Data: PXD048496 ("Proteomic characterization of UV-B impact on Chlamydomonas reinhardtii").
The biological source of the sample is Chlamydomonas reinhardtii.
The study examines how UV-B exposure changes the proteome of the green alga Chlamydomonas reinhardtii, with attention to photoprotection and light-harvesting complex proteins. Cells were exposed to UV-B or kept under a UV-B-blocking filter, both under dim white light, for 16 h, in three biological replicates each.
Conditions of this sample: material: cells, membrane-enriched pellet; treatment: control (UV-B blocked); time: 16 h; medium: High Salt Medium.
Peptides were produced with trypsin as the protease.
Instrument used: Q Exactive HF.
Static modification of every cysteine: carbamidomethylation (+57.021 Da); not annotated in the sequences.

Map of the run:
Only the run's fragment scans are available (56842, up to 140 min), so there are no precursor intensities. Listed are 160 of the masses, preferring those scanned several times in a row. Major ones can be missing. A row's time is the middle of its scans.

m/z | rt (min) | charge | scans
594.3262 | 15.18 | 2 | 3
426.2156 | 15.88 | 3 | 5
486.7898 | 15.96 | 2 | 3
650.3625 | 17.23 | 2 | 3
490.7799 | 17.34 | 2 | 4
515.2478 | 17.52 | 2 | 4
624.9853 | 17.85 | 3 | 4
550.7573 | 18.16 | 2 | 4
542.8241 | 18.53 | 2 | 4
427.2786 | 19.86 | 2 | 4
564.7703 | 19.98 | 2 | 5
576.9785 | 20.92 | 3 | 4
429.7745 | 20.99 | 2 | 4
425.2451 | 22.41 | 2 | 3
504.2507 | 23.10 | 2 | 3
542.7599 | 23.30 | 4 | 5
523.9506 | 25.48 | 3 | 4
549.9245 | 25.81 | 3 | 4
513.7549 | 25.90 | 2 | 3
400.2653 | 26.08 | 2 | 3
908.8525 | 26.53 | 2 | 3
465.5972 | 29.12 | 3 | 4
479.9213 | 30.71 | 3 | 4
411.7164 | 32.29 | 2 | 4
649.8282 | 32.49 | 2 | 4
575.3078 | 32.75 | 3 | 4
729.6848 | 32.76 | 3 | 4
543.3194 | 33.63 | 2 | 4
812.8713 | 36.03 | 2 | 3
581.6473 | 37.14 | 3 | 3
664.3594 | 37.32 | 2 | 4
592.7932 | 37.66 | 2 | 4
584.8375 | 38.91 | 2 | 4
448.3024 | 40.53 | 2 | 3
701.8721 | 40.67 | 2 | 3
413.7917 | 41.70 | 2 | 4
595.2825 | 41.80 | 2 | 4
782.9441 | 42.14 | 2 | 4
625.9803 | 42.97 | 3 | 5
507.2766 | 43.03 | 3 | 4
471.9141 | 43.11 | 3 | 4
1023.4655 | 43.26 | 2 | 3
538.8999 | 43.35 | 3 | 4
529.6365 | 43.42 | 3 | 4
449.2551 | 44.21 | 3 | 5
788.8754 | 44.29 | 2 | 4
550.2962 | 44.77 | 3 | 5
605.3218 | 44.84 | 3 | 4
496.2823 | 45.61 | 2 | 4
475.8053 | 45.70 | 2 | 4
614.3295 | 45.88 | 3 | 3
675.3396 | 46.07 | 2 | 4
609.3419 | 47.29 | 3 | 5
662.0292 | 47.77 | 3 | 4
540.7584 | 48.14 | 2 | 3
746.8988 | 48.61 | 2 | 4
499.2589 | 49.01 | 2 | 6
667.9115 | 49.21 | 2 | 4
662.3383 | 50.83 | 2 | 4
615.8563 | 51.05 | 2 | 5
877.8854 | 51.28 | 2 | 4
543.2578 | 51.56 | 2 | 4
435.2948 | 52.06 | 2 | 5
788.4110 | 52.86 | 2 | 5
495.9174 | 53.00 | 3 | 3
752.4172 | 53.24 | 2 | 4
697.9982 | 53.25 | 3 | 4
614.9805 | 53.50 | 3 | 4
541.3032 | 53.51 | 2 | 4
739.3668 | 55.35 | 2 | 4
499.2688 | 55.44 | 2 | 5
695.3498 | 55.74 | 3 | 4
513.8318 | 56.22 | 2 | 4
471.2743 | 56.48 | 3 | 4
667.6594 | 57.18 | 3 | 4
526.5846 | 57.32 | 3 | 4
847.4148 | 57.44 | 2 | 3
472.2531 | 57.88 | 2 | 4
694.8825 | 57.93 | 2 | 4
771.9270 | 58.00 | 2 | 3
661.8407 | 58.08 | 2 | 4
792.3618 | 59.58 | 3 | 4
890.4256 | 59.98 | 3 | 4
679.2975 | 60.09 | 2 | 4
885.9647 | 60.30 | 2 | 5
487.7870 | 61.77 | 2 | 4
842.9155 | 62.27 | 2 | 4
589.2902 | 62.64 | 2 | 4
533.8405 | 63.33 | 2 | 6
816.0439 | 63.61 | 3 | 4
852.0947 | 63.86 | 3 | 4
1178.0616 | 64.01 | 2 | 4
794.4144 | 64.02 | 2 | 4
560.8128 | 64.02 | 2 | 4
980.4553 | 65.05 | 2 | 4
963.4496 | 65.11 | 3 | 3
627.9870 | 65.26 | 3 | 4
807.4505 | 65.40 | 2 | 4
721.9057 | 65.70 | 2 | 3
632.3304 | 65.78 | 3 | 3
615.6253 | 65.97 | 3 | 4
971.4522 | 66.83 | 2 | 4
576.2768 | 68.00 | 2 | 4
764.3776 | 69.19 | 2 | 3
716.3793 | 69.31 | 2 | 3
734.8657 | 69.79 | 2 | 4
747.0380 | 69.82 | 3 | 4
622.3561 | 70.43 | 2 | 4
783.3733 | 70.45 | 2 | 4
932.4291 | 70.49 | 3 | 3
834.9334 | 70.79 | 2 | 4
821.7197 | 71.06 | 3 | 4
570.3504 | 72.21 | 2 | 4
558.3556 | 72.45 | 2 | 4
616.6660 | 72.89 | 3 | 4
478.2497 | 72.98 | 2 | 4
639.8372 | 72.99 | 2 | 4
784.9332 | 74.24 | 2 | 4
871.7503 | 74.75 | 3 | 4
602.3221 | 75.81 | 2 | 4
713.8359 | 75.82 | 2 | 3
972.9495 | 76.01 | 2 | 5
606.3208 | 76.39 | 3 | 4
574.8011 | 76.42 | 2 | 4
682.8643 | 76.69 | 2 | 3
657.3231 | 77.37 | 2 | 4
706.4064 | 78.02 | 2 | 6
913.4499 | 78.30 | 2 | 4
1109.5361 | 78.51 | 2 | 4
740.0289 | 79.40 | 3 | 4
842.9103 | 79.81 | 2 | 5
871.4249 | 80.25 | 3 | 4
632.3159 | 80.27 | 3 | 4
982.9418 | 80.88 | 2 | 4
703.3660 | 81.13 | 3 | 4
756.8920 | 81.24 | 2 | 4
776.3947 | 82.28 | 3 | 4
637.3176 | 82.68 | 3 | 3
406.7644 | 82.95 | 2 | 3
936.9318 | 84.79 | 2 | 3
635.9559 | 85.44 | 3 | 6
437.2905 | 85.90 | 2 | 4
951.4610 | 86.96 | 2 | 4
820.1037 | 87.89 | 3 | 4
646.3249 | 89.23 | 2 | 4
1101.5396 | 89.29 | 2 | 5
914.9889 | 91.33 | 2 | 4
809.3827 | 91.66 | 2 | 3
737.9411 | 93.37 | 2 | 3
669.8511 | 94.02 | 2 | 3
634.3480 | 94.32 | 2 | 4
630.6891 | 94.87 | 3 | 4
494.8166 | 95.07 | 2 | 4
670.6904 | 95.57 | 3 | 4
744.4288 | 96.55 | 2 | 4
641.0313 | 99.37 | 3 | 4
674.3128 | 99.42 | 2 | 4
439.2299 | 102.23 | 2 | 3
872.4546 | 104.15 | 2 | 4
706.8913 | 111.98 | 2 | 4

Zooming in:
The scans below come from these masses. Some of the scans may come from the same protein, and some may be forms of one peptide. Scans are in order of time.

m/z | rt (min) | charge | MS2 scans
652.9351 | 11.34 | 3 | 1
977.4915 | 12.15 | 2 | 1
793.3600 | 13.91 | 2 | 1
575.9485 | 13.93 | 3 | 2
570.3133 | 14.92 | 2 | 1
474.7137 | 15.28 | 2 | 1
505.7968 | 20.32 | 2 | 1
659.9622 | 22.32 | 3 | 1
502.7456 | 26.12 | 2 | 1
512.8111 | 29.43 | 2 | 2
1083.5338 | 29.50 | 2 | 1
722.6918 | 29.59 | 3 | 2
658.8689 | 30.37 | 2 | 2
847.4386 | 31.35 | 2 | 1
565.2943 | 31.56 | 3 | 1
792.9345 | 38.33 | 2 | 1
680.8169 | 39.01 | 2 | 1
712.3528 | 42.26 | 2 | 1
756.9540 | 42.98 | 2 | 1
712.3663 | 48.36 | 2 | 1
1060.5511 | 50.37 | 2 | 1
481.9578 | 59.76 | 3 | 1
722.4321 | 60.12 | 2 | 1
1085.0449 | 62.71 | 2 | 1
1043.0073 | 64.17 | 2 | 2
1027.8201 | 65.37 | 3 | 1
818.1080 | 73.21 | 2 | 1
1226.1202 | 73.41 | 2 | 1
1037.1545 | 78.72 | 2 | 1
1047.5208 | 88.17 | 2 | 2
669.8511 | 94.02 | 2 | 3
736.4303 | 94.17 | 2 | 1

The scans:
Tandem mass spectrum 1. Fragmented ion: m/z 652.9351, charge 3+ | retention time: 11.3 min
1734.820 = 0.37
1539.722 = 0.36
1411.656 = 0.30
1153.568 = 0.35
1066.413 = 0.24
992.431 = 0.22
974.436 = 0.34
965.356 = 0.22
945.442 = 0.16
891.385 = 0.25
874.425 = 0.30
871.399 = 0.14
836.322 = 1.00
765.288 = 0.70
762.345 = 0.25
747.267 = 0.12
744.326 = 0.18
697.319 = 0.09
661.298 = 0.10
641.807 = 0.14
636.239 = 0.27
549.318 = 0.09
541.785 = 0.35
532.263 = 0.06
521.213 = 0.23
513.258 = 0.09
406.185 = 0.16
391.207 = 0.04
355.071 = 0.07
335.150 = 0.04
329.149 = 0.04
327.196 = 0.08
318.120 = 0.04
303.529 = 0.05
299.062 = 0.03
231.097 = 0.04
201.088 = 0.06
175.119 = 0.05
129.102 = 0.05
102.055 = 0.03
Likeliest peptide: KTCAAETETEAEDDACR (confidence 99%)
From: Uncharacterized protein (CHLRE_02g078507v5, A8IAE5)
Ions assigned:
102.055	imm(E)
175.119	y1
201.088	internal-AE
231.097	internal-ET
318.120	y2-NH3
335.150	y2
406.185	y3
521.213	y4
532.263	b5
636.239	y5
661.298	b6
744.326	b7-H2O
747.267	y6-H2O
762.345	b7
765.288	y6
836.322	y7
891.385	b8
965.356	y8
974.436	b9-H2O
992.431	b9
1066.413	y9

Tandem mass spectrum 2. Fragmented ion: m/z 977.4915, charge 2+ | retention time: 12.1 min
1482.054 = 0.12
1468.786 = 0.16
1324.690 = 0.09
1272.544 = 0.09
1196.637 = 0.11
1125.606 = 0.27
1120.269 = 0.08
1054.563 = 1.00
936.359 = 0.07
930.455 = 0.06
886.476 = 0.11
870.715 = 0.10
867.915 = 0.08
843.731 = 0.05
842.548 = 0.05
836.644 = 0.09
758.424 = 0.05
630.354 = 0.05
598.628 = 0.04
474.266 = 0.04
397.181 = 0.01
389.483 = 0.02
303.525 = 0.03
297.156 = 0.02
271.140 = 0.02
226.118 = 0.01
Likeliest peptide: AAGAAGSSGGAAAPAGAGAGVGAAGAK (confidence 90%)
From: THO complex subunit 2 (CHLRE_12g507700v5, A0A2K3D2S9)
Ions assigned:
226.118	internal-PAG
271.140	b4
297.156	internal-APAG
474.266	y6
630.354	y8
758.424	y10
886.476	y12
1054.563	y14
1125.606	y15
1196.637	y16
1324.690	y18

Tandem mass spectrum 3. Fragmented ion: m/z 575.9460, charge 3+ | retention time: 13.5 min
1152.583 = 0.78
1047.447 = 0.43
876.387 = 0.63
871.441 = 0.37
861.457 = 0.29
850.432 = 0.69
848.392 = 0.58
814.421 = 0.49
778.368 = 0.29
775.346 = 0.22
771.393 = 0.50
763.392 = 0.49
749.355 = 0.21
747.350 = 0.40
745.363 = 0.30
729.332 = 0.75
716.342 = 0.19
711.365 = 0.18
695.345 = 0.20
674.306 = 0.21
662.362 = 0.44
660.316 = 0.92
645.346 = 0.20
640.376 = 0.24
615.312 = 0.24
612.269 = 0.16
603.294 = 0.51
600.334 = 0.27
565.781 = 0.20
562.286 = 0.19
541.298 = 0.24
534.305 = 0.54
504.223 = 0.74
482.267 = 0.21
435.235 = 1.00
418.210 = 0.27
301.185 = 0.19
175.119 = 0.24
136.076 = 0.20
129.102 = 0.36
Likeliest peptide: RMSEVGSESTQVPYR (confidence 99%)
From: Uncharacterized protein (CHLRE_06g250100v5, A8HYV3)
Ions assigned:
136.076	imm(Y)
175.119	y1
418.210	y3-NH3
435.235	y3
504.223	b4
534.305	y4
603.294	b5
645.346	y5-NH3
660.316	b6
662.362	y5
729.332	b7-H2O
747.350	b7
848.392	a8
850.432	y7
876.387	b8
1047.447	b10-NH3

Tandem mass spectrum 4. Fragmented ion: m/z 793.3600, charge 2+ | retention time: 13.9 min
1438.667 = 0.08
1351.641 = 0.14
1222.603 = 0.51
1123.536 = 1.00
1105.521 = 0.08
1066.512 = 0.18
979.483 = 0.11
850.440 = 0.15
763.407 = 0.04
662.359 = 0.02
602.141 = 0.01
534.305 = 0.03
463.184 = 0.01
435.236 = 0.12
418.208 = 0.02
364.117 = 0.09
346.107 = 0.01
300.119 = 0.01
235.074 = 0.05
Against scan 3, the neutral mass is about 140.11 Da lighter. The peaks in common include that scan's y3, y4, y5 and y7. Moved by the same mass: that scan's b4 to 364.117 (b3 here), b5 to 463.184 (b4 here).
Likeliest peptide: M(+15.99)SEVGSESTQVPYR (confidence 99%)
From: Uncharacterized protein (CHLRE_06g250100v5, A8HYV3)
Ions assigned:
235.074	b2
300.119	b3-CH4SO
346.107	b3-H2O
364.117	b3
418.208	y3-NH3
435.236	y3
463.184	b4
534.305	y4
662.359	y5
763.407	y6
850.440	y7
979.483	y8
1066.512	y9
1105.521	y10-H2O
1123.536	y10
1222.603	y11
1351.641	y12
1438.667	y13

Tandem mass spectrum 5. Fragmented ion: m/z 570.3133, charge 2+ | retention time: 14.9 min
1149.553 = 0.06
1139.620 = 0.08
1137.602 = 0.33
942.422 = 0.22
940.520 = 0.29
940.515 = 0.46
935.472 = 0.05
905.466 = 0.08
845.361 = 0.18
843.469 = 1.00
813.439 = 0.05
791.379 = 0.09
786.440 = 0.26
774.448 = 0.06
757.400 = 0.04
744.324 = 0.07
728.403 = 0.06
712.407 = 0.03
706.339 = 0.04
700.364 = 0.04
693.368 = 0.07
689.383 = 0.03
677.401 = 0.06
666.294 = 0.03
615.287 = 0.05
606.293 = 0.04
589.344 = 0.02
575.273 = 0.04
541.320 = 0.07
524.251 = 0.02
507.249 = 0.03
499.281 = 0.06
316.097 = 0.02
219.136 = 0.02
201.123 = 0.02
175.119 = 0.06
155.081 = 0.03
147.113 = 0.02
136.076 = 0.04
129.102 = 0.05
Likeliest peptide: GAAPGGGGEVVLR (confidence 90%)
From: Uncharacterized protein (CHLRE_09g400367v5, A8J7U7)
Ions assigned:
175.119	y1
712.407	y7-NH3
786.440	y8
843.469	y9
940.520	y10
1139.620	precursor

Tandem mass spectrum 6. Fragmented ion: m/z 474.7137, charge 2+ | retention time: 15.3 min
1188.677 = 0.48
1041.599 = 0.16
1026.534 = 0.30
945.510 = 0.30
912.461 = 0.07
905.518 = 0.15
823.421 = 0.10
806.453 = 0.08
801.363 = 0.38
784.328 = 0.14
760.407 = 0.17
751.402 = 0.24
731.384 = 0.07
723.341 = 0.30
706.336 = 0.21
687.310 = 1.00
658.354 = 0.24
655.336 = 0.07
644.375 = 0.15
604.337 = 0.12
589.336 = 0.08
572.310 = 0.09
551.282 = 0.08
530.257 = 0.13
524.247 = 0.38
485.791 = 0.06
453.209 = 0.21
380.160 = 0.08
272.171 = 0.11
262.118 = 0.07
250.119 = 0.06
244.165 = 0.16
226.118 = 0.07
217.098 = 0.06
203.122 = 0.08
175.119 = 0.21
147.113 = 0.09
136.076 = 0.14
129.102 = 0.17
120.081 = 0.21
Likeliest peptide: FNYAYDR (confidence 99%)
From: Uncharacterized protein (CHLRE_17g721300v5, A8J6F2)
Ions assigned:
120.081	imm(F)
136.076	imm(Y)
175.119	y1
262.118	b2
453.209	y3
524.247	y4
687.310	y5
784.328	y6-NH3

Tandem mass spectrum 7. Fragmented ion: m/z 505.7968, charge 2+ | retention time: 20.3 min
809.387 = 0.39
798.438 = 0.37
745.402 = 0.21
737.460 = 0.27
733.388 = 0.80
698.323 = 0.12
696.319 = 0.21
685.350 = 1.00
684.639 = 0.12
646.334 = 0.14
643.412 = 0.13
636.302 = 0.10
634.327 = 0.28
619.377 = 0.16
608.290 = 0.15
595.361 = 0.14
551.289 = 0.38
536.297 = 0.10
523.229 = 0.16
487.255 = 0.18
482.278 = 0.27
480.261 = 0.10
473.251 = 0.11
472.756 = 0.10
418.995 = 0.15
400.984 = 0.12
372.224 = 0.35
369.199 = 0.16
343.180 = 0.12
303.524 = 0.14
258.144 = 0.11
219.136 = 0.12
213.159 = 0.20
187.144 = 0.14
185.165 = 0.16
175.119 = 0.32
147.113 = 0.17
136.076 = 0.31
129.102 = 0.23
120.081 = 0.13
Likeliest peptide: LVLPTDPQK (confidence 85%)
From: THO complex subunit 2 (CHLRE_12g507700v5, A0A2K3D2S9)
Ions assigned:
129.102	y1-H2O
147.113	y1
185.165	a2
213.159	b2
258.144	y2-NH3
343.180	y6++
372.224	y3
487.255	y4
685.350	y6
798.438	y7

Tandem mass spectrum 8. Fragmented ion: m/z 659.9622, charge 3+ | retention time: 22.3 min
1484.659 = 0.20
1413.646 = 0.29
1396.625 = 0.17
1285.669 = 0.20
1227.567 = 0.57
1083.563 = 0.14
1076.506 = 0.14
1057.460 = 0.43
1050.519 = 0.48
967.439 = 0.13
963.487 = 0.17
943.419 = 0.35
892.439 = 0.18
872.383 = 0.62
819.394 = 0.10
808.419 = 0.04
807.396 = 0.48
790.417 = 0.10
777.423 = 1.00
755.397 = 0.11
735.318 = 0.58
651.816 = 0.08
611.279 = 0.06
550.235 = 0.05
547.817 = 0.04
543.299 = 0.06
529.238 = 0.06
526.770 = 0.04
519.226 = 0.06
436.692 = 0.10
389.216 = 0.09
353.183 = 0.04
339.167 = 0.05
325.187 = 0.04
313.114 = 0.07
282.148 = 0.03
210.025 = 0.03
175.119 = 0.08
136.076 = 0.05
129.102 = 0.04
Likeliest peptide: DGSAYAWGINAHGQCGTGR (confidence 99%)
From: Regulator of chromosome condensation (CHLRE_17g742200v5, A8JEA7)
Ions assigned:
136.076	imm(Y)
175.119	y1
313.114	b4-H2O
436.692	y8++
529.238	y10++
550.235	y5
735.318	y7
872.383	y8
943.419	y9
1057.460	y10
1227.567	y12
1396.625	y13-NH3
1413.646	y13
1484.659	y14

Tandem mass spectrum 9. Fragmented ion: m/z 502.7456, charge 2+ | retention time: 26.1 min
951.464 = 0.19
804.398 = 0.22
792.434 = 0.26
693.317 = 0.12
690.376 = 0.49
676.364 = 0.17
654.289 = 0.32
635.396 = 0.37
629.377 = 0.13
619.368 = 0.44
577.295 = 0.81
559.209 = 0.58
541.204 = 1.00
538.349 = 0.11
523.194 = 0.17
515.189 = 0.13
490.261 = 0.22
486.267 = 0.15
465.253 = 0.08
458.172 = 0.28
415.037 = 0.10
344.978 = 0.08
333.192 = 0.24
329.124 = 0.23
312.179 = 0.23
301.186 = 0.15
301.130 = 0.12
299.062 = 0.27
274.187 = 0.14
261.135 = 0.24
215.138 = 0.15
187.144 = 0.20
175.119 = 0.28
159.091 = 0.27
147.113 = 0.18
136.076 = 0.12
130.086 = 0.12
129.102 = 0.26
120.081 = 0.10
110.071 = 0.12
Likeliest peptide: (+27.99)-YHETIWK (confidence 90%)
From: Uncharacterized protein (CHLRE_17g721300v5, A8J6F2)
Ions assigned:
110.071	imm(H)
129.102	y1-H2O
130.086	y1-NH3
136.076	imm(Y)
147.113	y1
159.091	imm(W)
301.130	a2
329.124	b2
333.192	y2
458.172	b3
541.204	b4-H2O
559.209	b4
654.289	b5-H2O
676.364	y5

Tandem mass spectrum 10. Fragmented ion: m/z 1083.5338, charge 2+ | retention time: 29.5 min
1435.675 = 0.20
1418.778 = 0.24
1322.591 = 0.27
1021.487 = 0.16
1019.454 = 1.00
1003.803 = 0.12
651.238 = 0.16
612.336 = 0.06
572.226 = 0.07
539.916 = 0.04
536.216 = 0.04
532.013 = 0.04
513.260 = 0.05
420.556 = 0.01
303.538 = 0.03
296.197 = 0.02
Likeliest peptide: VTLSATGTITTTPATVDDCNK (confidence 90%)
From: Uncharacterized protein (CHLRE_09g392867v5, A0A2K3DCH9)
Ions assigned:
296.197	b3-H2O
536.216	y4
612.336	b7-H2O
651.238	y5
1019.454	y9
1322.591	y12
1435.675	y13

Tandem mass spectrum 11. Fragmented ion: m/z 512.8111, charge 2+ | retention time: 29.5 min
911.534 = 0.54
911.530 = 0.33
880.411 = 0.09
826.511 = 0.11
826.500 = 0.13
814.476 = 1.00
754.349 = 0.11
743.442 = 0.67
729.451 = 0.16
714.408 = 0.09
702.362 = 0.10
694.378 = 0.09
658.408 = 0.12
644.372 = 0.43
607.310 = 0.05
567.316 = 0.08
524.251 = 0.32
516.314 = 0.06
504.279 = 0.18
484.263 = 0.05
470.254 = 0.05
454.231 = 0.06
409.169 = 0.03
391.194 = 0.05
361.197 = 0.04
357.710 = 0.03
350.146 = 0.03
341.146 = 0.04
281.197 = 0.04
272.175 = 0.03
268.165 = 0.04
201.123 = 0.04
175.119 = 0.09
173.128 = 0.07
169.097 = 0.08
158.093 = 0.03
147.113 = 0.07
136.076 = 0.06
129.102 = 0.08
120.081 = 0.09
Likeliest peptide: IPAVQEIVR (confidence 99%)
From: Uncharacterized protein (CHLRE_06g250100v5, A8HYV3)
Ions assigned:
158.093	y1-NH3
169.097	internal-PA
175.119	y1
268.165	internal-PAV
516.314	y4
644.372	y5
743.442	y6
814.476	y7
911.530	y8

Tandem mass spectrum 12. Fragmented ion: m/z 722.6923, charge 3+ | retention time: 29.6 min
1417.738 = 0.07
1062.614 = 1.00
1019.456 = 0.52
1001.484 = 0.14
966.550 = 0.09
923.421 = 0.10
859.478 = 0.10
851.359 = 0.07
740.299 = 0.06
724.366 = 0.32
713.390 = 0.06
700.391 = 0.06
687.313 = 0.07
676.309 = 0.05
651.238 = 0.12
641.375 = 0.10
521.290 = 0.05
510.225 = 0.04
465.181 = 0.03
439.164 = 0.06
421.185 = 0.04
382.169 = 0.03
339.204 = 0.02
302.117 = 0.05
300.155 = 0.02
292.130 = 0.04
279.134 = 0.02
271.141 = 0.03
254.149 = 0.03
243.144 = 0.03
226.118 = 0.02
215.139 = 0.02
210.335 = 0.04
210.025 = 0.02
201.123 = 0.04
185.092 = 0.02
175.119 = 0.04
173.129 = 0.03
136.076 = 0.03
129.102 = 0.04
Likeliest peptide: VTLSATGTITTTPATVDDCNK (confidence 90%)
From: Uncharacterized protein (CHLRE_09g392867v5, A0A2K3DCH9)
Ions assigned:
129.102	y1-H2O
173.129	a2
201.123	b2
243.144	y2-H2O
300.155	internal-TTP
421.185	y3
510.225	y9++
651.238	y5
713.390	b8-H2O
851.359	y7
1019.456	y9

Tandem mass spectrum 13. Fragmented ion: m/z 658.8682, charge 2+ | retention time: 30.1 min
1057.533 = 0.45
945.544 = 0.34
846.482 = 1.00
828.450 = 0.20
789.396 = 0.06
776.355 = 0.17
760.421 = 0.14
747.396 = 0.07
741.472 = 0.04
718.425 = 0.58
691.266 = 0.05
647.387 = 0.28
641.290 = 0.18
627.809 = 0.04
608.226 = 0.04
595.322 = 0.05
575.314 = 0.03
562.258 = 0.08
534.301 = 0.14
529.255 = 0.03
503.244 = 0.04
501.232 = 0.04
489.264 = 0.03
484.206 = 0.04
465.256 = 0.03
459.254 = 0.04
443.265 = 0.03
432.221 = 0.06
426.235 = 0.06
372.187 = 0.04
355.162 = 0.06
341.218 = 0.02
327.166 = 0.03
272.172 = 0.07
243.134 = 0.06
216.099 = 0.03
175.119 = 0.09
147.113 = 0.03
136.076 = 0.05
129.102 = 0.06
Likeliest peptide: VGTNVQALYVPR (confidence 99%)
From: Uncharacterized protein (CHLRE_09g392867v5, A0A2K3DCH9)
Ions assigned:
129.102	a2
136.076	imm(Y)
175.119	y1
216.099	internal-TN
272.172	y2
355.162	b4-NH3
372.187	b4
534.301	y4
647.387	y5
718.425	y6
846.482	y7
945.544	y8

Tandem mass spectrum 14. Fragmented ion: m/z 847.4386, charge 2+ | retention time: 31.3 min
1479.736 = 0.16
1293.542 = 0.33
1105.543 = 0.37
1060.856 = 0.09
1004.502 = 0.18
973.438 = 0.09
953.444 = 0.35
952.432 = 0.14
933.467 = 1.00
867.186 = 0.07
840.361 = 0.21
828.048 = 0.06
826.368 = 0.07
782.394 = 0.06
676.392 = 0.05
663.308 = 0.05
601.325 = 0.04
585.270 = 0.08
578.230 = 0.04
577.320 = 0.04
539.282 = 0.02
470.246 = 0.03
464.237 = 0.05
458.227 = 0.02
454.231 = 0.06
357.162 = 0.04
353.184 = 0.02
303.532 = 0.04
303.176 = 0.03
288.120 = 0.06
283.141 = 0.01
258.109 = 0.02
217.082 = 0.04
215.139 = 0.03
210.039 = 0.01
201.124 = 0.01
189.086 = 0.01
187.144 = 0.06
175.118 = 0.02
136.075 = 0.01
Likeliest peptide: TISSTVTAPCVLDTTK (confidence 90%)
From: Uncharacterized protein (CHLRE_09g392867v5, A0A2K3DCH9)
Ions assigned:
187.144	a2
189.086	internal-ST
201.124	internal-IS
215.139	b2
217.082	internal-DT
357.162	internal-PCV
458.227	y8-H2O++
464.237	y4
470.246	internal-PCVL
577.320	y5
585.270	internal-PCVLD
676.392	y6
933.467	y8
1004.502	y9
1105.543	y10
1479.736	y14

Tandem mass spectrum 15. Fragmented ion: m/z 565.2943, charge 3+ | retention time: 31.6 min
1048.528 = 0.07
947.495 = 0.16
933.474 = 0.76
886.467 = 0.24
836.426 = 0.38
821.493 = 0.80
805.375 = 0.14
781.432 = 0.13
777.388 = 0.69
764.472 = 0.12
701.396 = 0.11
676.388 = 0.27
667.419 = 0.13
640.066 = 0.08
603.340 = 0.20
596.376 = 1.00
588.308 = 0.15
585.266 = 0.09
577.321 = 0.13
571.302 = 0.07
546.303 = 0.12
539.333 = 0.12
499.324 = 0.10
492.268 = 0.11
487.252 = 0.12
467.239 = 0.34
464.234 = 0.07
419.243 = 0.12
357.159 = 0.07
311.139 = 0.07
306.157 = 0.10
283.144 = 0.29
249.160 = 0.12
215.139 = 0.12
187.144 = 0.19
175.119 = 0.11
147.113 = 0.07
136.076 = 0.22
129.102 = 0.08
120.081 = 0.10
The same neutral mass as scan 14, at another charge and at about the same time. The peaks in common include that scan's b2, y4, y5, y6 and y8.
Likeliest peptide: TISSTVTAPCVLDTTK (confidence 90%)
From: Uncharacterized protein (CHLRE_09g392867v5, A0A2K3DCH9)
Ions assigned:
129.102	y1-H2O
147.113	y1
187.144	a2
215.139	b2
357.159	internal-PCV
464.234	y4
467.239	y8++
571.302	b6-H2O
577.321	y5
676.388	y6
836.426	y7
933.474	y8

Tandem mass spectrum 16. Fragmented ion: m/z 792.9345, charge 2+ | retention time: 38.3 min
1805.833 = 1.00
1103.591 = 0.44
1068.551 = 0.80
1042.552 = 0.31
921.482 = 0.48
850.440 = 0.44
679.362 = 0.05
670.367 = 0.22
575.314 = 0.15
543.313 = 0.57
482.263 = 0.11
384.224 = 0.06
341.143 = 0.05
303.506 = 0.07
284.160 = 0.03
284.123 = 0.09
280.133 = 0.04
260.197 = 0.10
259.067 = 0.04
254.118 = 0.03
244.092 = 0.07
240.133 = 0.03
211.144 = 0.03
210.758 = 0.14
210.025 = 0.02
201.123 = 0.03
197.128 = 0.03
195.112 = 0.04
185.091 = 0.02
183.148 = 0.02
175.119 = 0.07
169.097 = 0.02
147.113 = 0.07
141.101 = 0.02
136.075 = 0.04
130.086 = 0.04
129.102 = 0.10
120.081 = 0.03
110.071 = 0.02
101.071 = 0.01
Likeliest peptide: (-17.03)-QLKEFEGKVPADIK (confidence 90%)
From: Uncharacterized protein (CHLRE_06g250100v5, A8HYV3)
Ions assigned:
101.071	imm(Q)
120.081	imm(F)
129.102	y1-H2O
130.086	y1-NH3
147.113	y1
197.128	a2
260.197	y2
284.123	internal-PAD
482.263	b4
543.313	y5
1042.552	b9
1103.591	y10
Probable second peptide in the scan: DSGEQFAFQAEVTR [z=2] - y1 175.119, y5 575.314, y7 850.440, y8 921.482, y9 1068.551

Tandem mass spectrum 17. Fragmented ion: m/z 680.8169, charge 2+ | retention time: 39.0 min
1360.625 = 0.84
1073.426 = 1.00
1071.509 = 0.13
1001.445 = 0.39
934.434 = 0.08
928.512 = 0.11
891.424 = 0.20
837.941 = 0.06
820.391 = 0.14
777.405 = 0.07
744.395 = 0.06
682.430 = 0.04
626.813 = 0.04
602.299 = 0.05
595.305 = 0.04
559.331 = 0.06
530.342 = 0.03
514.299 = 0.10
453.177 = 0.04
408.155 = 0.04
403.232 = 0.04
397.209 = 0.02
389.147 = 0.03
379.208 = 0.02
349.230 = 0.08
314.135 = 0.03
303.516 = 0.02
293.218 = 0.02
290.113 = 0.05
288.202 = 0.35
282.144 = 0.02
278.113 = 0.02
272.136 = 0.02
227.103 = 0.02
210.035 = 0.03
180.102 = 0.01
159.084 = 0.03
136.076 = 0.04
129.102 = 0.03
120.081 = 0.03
Likeliest peptide: (+27.99)-FNYAYDRDLR (confidence 85%)
From: Uncharacterized protein (CHLRE_17g721300v5, A8J6F2)
Ions assigned:
120.081	imm(F)
136.076	imm(Y)
272.136	internal-DR
278.113	internal-NY
288.202	y2
290.113	b2
403.232	y3
453.177	b3
559.331	y4
820.391	y6-NH3
891.424	y7-NH3
1073.426	b8
1360.625	precursor

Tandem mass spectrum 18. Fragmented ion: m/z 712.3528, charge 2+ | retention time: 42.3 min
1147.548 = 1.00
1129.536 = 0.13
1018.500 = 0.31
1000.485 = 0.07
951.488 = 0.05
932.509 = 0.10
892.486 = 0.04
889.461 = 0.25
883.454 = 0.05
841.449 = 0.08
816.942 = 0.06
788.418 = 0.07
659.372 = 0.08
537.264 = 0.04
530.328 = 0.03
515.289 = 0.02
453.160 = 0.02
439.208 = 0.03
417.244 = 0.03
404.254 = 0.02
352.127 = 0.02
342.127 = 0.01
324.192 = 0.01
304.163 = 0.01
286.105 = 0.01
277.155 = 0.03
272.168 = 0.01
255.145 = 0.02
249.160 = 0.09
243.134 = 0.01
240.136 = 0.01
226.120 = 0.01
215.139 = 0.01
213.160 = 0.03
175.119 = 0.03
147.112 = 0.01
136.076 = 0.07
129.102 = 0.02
Likeliest peptide: YLEETEELLER (confidence 99%)
From: Uncharacterized protein (CHLRE_01g024150v5, A8HQ14)
Ions assigned:
136.076	imm(Y)
175.119	y1
215.139	internal-LE-CO
243.134	internal-LE
249.160	a2
277.155	b2
304.163	y2
417.244	y3
530.328	y4
659.372	y5
788.418	y6
889.461	y7
1000.485	y8-H2O
1018.500	y8
1129.536	y9-H2O
1147.548	y9

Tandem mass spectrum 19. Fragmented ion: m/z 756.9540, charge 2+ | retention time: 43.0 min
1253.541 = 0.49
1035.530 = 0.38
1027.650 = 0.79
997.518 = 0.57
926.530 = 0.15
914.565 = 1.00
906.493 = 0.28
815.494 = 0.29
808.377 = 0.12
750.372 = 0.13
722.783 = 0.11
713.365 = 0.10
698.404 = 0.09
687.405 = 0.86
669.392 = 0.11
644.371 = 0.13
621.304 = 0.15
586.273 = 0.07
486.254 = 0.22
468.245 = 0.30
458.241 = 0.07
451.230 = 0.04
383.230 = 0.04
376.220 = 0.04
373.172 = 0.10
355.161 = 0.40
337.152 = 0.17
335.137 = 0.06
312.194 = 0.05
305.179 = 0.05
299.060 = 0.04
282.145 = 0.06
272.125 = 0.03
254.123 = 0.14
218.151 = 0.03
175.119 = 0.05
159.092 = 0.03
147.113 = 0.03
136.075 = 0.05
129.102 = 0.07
Likeliest peptide: (+27.99)-VGSTLIVKPTIASAK (confidence 90%)
From: Uncharacterized protein (CHLRE_09g392867v5, A0A2K3DCH9)
Ions assigned:
129.102	y1-H2O
147.113	y1
218.151	y2
272.125	b3
305.179	y3
312.194	internal-PTI
355.161	b4-H2O
373.172	b4
376.220	y4
383.230	internal-PTIA
468.245	b5-H2O
486.254	b5
669.392	y7-H2O
687.405	y7
698.404	b7
815.494	y8
914.565	y9
1027.650	y10

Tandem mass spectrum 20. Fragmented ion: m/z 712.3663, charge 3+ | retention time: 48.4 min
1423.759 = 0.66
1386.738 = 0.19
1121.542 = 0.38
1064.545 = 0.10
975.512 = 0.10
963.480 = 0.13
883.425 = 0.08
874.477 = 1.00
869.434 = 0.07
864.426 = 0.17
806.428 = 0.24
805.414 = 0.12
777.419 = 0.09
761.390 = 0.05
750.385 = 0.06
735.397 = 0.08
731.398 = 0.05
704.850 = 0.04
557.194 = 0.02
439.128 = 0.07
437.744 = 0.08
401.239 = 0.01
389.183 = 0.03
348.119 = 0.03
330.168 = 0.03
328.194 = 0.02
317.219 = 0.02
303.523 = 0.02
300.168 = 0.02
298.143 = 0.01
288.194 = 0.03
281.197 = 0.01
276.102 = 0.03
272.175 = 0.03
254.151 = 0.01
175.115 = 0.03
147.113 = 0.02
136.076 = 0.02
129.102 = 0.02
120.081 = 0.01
Likeliest peptide: M(+15.99)QLPLTSNLGTVNCATTGIK (confidence 90%)
From: Uncharacterized protein (CHLRE_09g392867v5, A0A2K3DCH9)
Ions assigned:
129.102	y1-H2O
147.113	y1
276.102	b2
317.219	y3
389.183	b3
401.239	y4-NH3
750.385	y7
864.426	y8
883.425	b8-H2O
963.480	y9
1064.545	y10

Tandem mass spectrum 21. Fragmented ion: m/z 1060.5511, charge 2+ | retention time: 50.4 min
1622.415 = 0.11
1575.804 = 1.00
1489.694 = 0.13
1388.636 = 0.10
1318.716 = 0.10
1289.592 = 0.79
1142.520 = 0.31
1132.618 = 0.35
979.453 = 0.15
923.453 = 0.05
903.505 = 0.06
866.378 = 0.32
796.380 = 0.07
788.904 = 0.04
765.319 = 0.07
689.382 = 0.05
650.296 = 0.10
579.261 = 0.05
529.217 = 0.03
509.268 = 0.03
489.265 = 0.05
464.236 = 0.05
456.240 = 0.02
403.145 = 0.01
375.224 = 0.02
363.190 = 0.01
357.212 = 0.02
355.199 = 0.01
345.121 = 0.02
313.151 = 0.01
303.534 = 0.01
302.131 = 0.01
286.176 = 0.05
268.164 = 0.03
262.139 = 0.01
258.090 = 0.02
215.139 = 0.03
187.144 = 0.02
Likeliest peptide: TLAATSPCSVAGTTLTVNLDK (confidence 99%)
From: Uncharacterized protein (CHLRE_09g392867v5, A0A2K3DCH9)
Ions assigned:
187.144	a2
215.139	b2
258.090	internal-PC
262.139	y2
268.164	b3-H2O
286.176	b3
345.121	internal-SPC
357.212	b4
375.224	y3
489.265	y4
689.382	y6
903.505	y8
1132.618	y11
1318.716	y13
1575.804	y15

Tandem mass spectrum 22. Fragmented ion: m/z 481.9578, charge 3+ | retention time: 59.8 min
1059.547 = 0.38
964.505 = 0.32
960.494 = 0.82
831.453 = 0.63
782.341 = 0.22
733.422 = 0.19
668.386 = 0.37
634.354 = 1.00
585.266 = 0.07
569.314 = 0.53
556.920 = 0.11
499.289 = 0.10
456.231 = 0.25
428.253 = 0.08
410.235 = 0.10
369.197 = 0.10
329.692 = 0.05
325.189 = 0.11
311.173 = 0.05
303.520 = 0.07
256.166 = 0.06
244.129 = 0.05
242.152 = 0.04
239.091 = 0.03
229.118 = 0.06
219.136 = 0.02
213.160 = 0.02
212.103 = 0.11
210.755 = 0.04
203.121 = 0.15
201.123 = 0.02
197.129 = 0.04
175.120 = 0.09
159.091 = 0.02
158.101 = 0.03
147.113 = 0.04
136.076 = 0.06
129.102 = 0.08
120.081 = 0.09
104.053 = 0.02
Likeliest peptide: ALATAAVIVPNLYK (confidence 90%)
From: Uncharacterized protein (CHLRE_09g392867v5, A0A2K3DCH9)
Ions assigned:
129.102	y1-H2O
136.076	imm(Y)
147.113	y1
242.152	internal-AAV
244.129	internal-ATA
256.166	b3
311.173	internal-VPN
325.189	internal-PNL
410.235	b5-H2O
428.253	b5
499.289	b6
634.354	y5
733.422	y6
Probable second peptide in the scan: MVGVVEYVLSGHR [z=3] - y1 175.120, y3 369.197, y4 456.231, y5 569.314, y6 668.386, y7 831.453, y8 960.494

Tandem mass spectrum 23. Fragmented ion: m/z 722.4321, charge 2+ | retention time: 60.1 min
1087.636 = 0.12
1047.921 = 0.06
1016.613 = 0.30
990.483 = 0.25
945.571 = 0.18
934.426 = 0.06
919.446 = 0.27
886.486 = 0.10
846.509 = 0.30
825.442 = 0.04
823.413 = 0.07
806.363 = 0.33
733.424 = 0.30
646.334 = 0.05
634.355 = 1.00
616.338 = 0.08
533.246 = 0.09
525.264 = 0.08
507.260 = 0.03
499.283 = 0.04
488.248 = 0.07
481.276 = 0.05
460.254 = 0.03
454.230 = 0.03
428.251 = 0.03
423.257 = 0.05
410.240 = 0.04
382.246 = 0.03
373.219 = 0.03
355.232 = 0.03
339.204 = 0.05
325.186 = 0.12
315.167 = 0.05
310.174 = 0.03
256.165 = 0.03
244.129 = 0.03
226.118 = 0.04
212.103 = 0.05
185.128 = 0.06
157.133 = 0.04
Same neutral mass as scan 22, at another charge and at about the same time. Shared peaks include that scan's b3, b5, b6, y5 and y6.
Likeliest peptide: ALATAAVIVPNLYK (confidence 99%)
From: Uncharacterized protein (CHLRE_09g392867v5, A0A2K3DCH9)
Ions assigned:
157.133	a2
185.128	b2
212.103	internal-PN
226.118	internal-ATA-H2O
244.129	internal-ATA
256.165	b3
310.174	y2
315.167	internal-ATAA
325.186	internal-PNL
339.204	b4-H2O
355.232	internal-AAVI
410.240	b5-H2O
423.257	y3
428.251	b5
481.276	b6-H2O
488.248	internal-PNLY
499.283	b6
634.355	y5
733.424	y6
846.509	y7
945.571	y8
1016.613	y9
1087.636	y10

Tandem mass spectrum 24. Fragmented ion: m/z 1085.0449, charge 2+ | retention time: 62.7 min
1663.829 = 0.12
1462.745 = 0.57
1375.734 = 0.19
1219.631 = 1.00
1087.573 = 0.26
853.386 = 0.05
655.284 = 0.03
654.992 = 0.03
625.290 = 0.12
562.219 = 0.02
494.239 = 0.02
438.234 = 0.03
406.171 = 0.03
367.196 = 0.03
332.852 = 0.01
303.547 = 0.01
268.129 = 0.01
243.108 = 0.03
Likeliest peptide: NQYTTVSGVPVAVLDSEYAR (confidence 90%)
From: Uncharacterized protein (CHLRE_02g078507v5, A8IAE5)
Ions assigned:
243.108	b2
406.171	b3
625.290	y5
1219.631	y11
1375.734	y13
1462.745	y14

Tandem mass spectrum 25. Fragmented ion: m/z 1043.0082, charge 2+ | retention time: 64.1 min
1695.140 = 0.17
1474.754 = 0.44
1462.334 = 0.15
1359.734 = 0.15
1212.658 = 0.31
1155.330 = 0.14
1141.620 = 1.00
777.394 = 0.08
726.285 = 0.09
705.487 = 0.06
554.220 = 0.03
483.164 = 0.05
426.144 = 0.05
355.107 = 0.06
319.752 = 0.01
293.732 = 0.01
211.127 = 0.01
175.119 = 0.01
Likeliest peptide: CPN(-17.03)AGKDFAPEEISAQVLR (confidence 40%)
From: Uncharacterized protein (CHLRE_06g250100v5, A8HYV3), if the peptide is right
Ions assigned:
175.119	y1
355.107	b3
426.144	b4
483.164	b5
726.285	b7
1141.620	y10
1212.658	y11
1359.734	y12
1474.754	y13

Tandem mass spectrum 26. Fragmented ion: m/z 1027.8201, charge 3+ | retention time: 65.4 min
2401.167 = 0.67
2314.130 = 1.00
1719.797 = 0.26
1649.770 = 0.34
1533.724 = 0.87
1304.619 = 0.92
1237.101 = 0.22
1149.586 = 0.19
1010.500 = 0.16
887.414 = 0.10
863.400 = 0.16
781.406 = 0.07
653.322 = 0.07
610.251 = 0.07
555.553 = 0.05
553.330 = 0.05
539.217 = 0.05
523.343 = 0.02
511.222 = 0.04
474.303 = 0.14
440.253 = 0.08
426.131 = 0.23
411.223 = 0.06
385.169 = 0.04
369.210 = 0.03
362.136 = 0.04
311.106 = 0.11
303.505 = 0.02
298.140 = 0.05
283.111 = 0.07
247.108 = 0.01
Likeliest peptide: M(+15.99)YDLAASPAEILAADGATPTKDNCDSVIR (confidence 90%)
From: Uncharacterized protein (CHLRE_09g392867v5, A0A2K3DCH9)
Ions assigned:
247.108	b2-CH4SO
283.111	a2
298.140	internal-PAE
311.106	b2
362.136	b3-CH4SO
385.169	internal-SPAE
411.223	internal-PAEI
426.131	b3
474.303	y4
511.222	a4
539.217	b4
610.251	b5
863.400	y7
887.414	y17-NH3++
1304.619	y11
1533.724	y14
1719.797	y16
2314.130	y22
2401.167	y23

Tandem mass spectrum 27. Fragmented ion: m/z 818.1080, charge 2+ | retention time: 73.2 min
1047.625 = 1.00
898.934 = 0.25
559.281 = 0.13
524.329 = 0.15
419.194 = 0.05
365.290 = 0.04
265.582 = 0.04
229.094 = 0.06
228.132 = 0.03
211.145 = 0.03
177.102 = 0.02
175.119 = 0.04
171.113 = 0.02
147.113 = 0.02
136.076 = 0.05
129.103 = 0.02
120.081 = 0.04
Likeliest peptide: no reliable match

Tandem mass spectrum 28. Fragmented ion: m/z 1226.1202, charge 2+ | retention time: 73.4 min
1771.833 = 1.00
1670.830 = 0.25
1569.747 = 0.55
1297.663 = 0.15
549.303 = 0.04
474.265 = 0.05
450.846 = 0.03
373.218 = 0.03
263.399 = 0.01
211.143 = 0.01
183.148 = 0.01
Likeliest peptide: LPAPSTITTGNTCANFLAFTPTR (confidence 60%)
From: Uncharacterized protein (CHLRE_09g392867v5, A0A2K3DCH9), if the peptide is right
Ions assigned:
183.148	a2
211.143	b2
373.218	y3
474.265	y4
549.303	b6-H2O
1569.747	y14
1771.833	y16

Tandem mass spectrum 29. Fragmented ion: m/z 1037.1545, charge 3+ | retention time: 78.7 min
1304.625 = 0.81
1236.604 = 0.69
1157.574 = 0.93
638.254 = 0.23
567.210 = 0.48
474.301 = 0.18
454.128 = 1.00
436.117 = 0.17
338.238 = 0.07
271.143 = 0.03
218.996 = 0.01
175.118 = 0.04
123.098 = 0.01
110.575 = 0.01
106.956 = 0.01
Likeliest peptide: (+27.99)-M(+15.99)YDLAASPAEILAADGATPTKDNCDSVIR (confidence 40%)
From: Uncharacterized protein (CHLRE_09g392867v5, A0A2K3DCH9), if the peptide is right
Ions assigned:
175.118	y1
436.117	b3-H2O
454.128	b3
474.301	y4
567.210	b4
638.254	b5
1157.574	y22++
1236.604	y24++
1304.625	y11

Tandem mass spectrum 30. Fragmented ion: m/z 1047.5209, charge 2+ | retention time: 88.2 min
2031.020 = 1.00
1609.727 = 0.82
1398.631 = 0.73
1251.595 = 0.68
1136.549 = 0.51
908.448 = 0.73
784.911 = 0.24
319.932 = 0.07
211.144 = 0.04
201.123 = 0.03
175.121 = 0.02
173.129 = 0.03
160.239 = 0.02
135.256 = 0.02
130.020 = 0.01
Likeliest peptide: TVTPSPLFDEVAESEGFIR (confidence 90%)
From: Uncharacterized protein (CHLRE_01g024150v5, A8HQ14)
Ions assigned:
173.129	a2
175.121	y1
201.123	b2
211.144	internal-PL
908.448	y8
1136.549	y10
1251.595	y11
1398.631	y12

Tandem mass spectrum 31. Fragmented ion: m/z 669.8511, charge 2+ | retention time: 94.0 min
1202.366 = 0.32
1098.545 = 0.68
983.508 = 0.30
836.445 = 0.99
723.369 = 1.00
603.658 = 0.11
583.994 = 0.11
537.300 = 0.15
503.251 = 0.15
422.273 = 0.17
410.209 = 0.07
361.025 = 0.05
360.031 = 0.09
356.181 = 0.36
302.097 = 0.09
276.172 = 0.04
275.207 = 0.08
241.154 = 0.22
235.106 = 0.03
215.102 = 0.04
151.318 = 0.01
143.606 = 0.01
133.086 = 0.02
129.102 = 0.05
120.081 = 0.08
Likeliest peptide: (+27.99)-IVDFLADDFKK (confidence 85%)
From: Uncharacterized protein (CHLRE_06g250100v5, A8HYV3)
Ions assigned:
120.081	imm(F)
129.102	y1-H2O
215.102	internal-VD
241.154	b2
275.207	y2
276.172	internal-FK
302.097	internal-ADD
356.181	b3
410.209	y7-NH3++
422.273	y3
503.251	b4
537.300	y4
723.369	y6
836.445	y7
983.508	y8
1098.545	y9

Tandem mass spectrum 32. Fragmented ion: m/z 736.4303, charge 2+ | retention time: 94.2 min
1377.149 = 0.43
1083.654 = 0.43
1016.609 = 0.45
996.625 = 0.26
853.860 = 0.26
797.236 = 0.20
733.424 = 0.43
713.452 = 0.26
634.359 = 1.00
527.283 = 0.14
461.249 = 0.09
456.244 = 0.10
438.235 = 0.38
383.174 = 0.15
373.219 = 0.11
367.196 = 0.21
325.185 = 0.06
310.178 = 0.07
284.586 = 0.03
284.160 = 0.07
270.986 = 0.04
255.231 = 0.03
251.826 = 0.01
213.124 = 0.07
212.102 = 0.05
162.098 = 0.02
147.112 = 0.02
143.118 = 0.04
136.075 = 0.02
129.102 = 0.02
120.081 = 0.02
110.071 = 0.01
Compared with scan 22, the neutral mass is about 27.99 Da heavier. Shared peaks include that scan's y1, y5 and y6. Shifted by that mass: that scan's b3 to 284.160, b5 to 456.244, b6 to 527.283.
Likeliest peptide: (+27.99)-ALATAAVIVPNLYK (confidence 90%)
From: Uncharacterized protein (CHLRE_09g392867v5, A0A2K3DCH9)
Ions assigned:
129.102	y1-H2O
136.075	imm(Y)
147.112	y1
212.102	internal-PN
213.124	b2
284.160	b3
310.178	y2
325.185	internal-PNL
367.196	b4-H2O
438.235	b5-H2O
456.244	b5
527.283	b6
634.359	y5
733.424	y6
1016.609	y9

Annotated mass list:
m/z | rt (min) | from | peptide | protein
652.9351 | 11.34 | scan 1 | KTCAAETETEAEDDACR | Uncharacterized protein (A8IAE5)
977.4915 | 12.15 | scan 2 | AAGAAGSSGGAAAPAGAGAGVGAAGAK | THO complex subunit 2 (A0A2K3D2S9)
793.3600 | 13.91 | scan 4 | M(+15.99)SEVGSESTQVPYR | Uncharacterized protein (A8HYV3)
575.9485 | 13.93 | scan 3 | RMSEVGSESTQVPYR | Uncharacterized protein (A8HYV3)
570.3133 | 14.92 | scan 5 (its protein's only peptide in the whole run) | GAAPGGGGEVVLR | Uncharacterized protein (A8J7U7) (rests on one peptide)
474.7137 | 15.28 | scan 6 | FNYAYDR | Uncharacterized protein (A8J6F2)
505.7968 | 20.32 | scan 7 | LVLPTDPQK | THO complex subunit 2 (A0A2K3D2S9)
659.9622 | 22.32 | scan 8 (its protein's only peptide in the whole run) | DGSAYAWGINAHGQCGTGR | Regulator of chromosome condensation (A8JEA7) (rests on one peptide)
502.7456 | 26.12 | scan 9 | (+27.99)-YHETIWK | Uncharacterized protein (A8J6F2)
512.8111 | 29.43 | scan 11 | IPAVQEIVR | Uncharacterized protein (A8HYV3)
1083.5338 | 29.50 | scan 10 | VTLSATGTITTTPATVDDCNK | Uncharacterized protein (A0A2K3DCH9)
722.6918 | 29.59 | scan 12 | VTLSATGTITTTPATVDDCNK | Uncharacterized protein (A0A2K3DCH9)
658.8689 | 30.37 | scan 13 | VGTNVQALYVPR | Uncharacterized protein (A0A2K3DCH9)
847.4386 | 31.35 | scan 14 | TISSTVTAPCVLDTTK | Uncharacterized protein (A0A2K3DCH9)
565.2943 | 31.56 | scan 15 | TISSTVTAPCVLDTTK | Uncharacterized protein (A0A2K3DCH9)
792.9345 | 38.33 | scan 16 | (-17.03)-QLKEFEGKVPADIK | Uncharacterized protein (A8HYV3)
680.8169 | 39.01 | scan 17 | (+27.99)-FNYAYDRDLR | Uncharacterized protein (A8J6F2)
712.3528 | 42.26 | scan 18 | YLEETEELLER | Uncharacterized protein (A8HQ14)
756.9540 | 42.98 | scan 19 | (+27.99)-VGSTLIVKPTIASAK | Uncharacterized protein (A0A2K3DCH9)
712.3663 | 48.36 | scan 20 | M(+15.99)QLPLTSNLGTVNCATTGIK | Uncharacterized protein (A0A2K3DCH9)
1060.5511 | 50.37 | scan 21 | TLAATSPCSVAGTTLTVNLDK | Uncharacterized protein (A0A2K3DCH9)
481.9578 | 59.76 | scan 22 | ALATAAVIVPNLYK | Uncharacterized protein (A0A2K3DCH9)
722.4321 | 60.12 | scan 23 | ALATAAVIVPNLYK | Uncharacterized protein (A0A2K3DCH9)
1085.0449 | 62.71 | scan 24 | NQYTTVSGVPVAVLDSEYAR | Uncharacterized protein (A8IAE5)
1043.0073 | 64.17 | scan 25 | CPN(-17.03)AGKDFAPEEISAQVLR (only a guess) | Uncharacterized protein (A8HYV3), if the peptide is right
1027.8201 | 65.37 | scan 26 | M(+15.99)YDLAASPAEILAADGATPTKDNCDSVIR | Uncharacterized protein (A0A2K3DCH9)
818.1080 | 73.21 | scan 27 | unknown | -
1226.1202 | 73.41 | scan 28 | LPAPSTITTGNTCANFLAFTPTR (uncertain) | Uncharacterized protein (A0A2K3DCH9), if the peptide is right
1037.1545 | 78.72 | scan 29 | (+27.99)-M(+15.99)YDLAASPAEILAADGATPTKDNCDSVIR (only a guess) | Uncharacterized protein (A0A2K3DCH9), if the peptide is right
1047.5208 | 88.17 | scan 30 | TVTPSPLFDEVAESEGFIR | Uncharacterized protein (A8HQ14)
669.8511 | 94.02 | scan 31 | (+27.99)-IVDFLADDFKK | Uncharacterized protein (A8HYV3)
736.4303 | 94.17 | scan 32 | (+27.99)-ALATAAVIVPNLYK | Uncharacterized protein (A0A2K3DCH9)

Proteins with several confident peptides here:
- Scans 1 and 24: 2 peptides of Uncharacterized protein (CHLRE_02g078507v5, A8IAE5). These scans cover residues 71-87 and 111-130 of its 227 residues.
- Scans 2 and 7: 2 peptides of THO complex subunit 2 (CHLRE_12g507700v5, A0A2K3D2S9). These scans cover residues 668-676 and 1227-1253 of its 1870 residues.
- Scans 3, 4, 11, 16 and 31: 5 peptides of Uncharacterized protein (CHLRE_06g250100v5, A8HYV3). These scans cover residues 115-129, 269-279, 379-387 and 583-596 of its 679 residues. Scan 25 may belong here too.
- Scans 6, 9 and 17: 3 peptides of Uncharacterized protein (CHLRE_17g721300v5, A8J6F2). These scans cover residues 51-67 of its 123 residues.
- Scans 10, 12, 13, 14, 15, 19, 20, 21, 22, 23, 26 and 32: 8 peptides of Uncharacterized protein (CHLRE_09g392867v5, A0A2K3DCH9). These scans cover residues 1246-1259, 2380-2399, 2711-2722, 2869-2897, 3005-3025, 3034-3054, 3141-3156 and 3196-3210 of its 4389 residues. Scans 28 and 29 may belong here too.
- Scans 18 and 30: 2 peptides of Uncharacterized protein (CHLRE_01g024150v5, A8HQ14). These scans cover residues 59-77 and 281-291 of its 359 residues.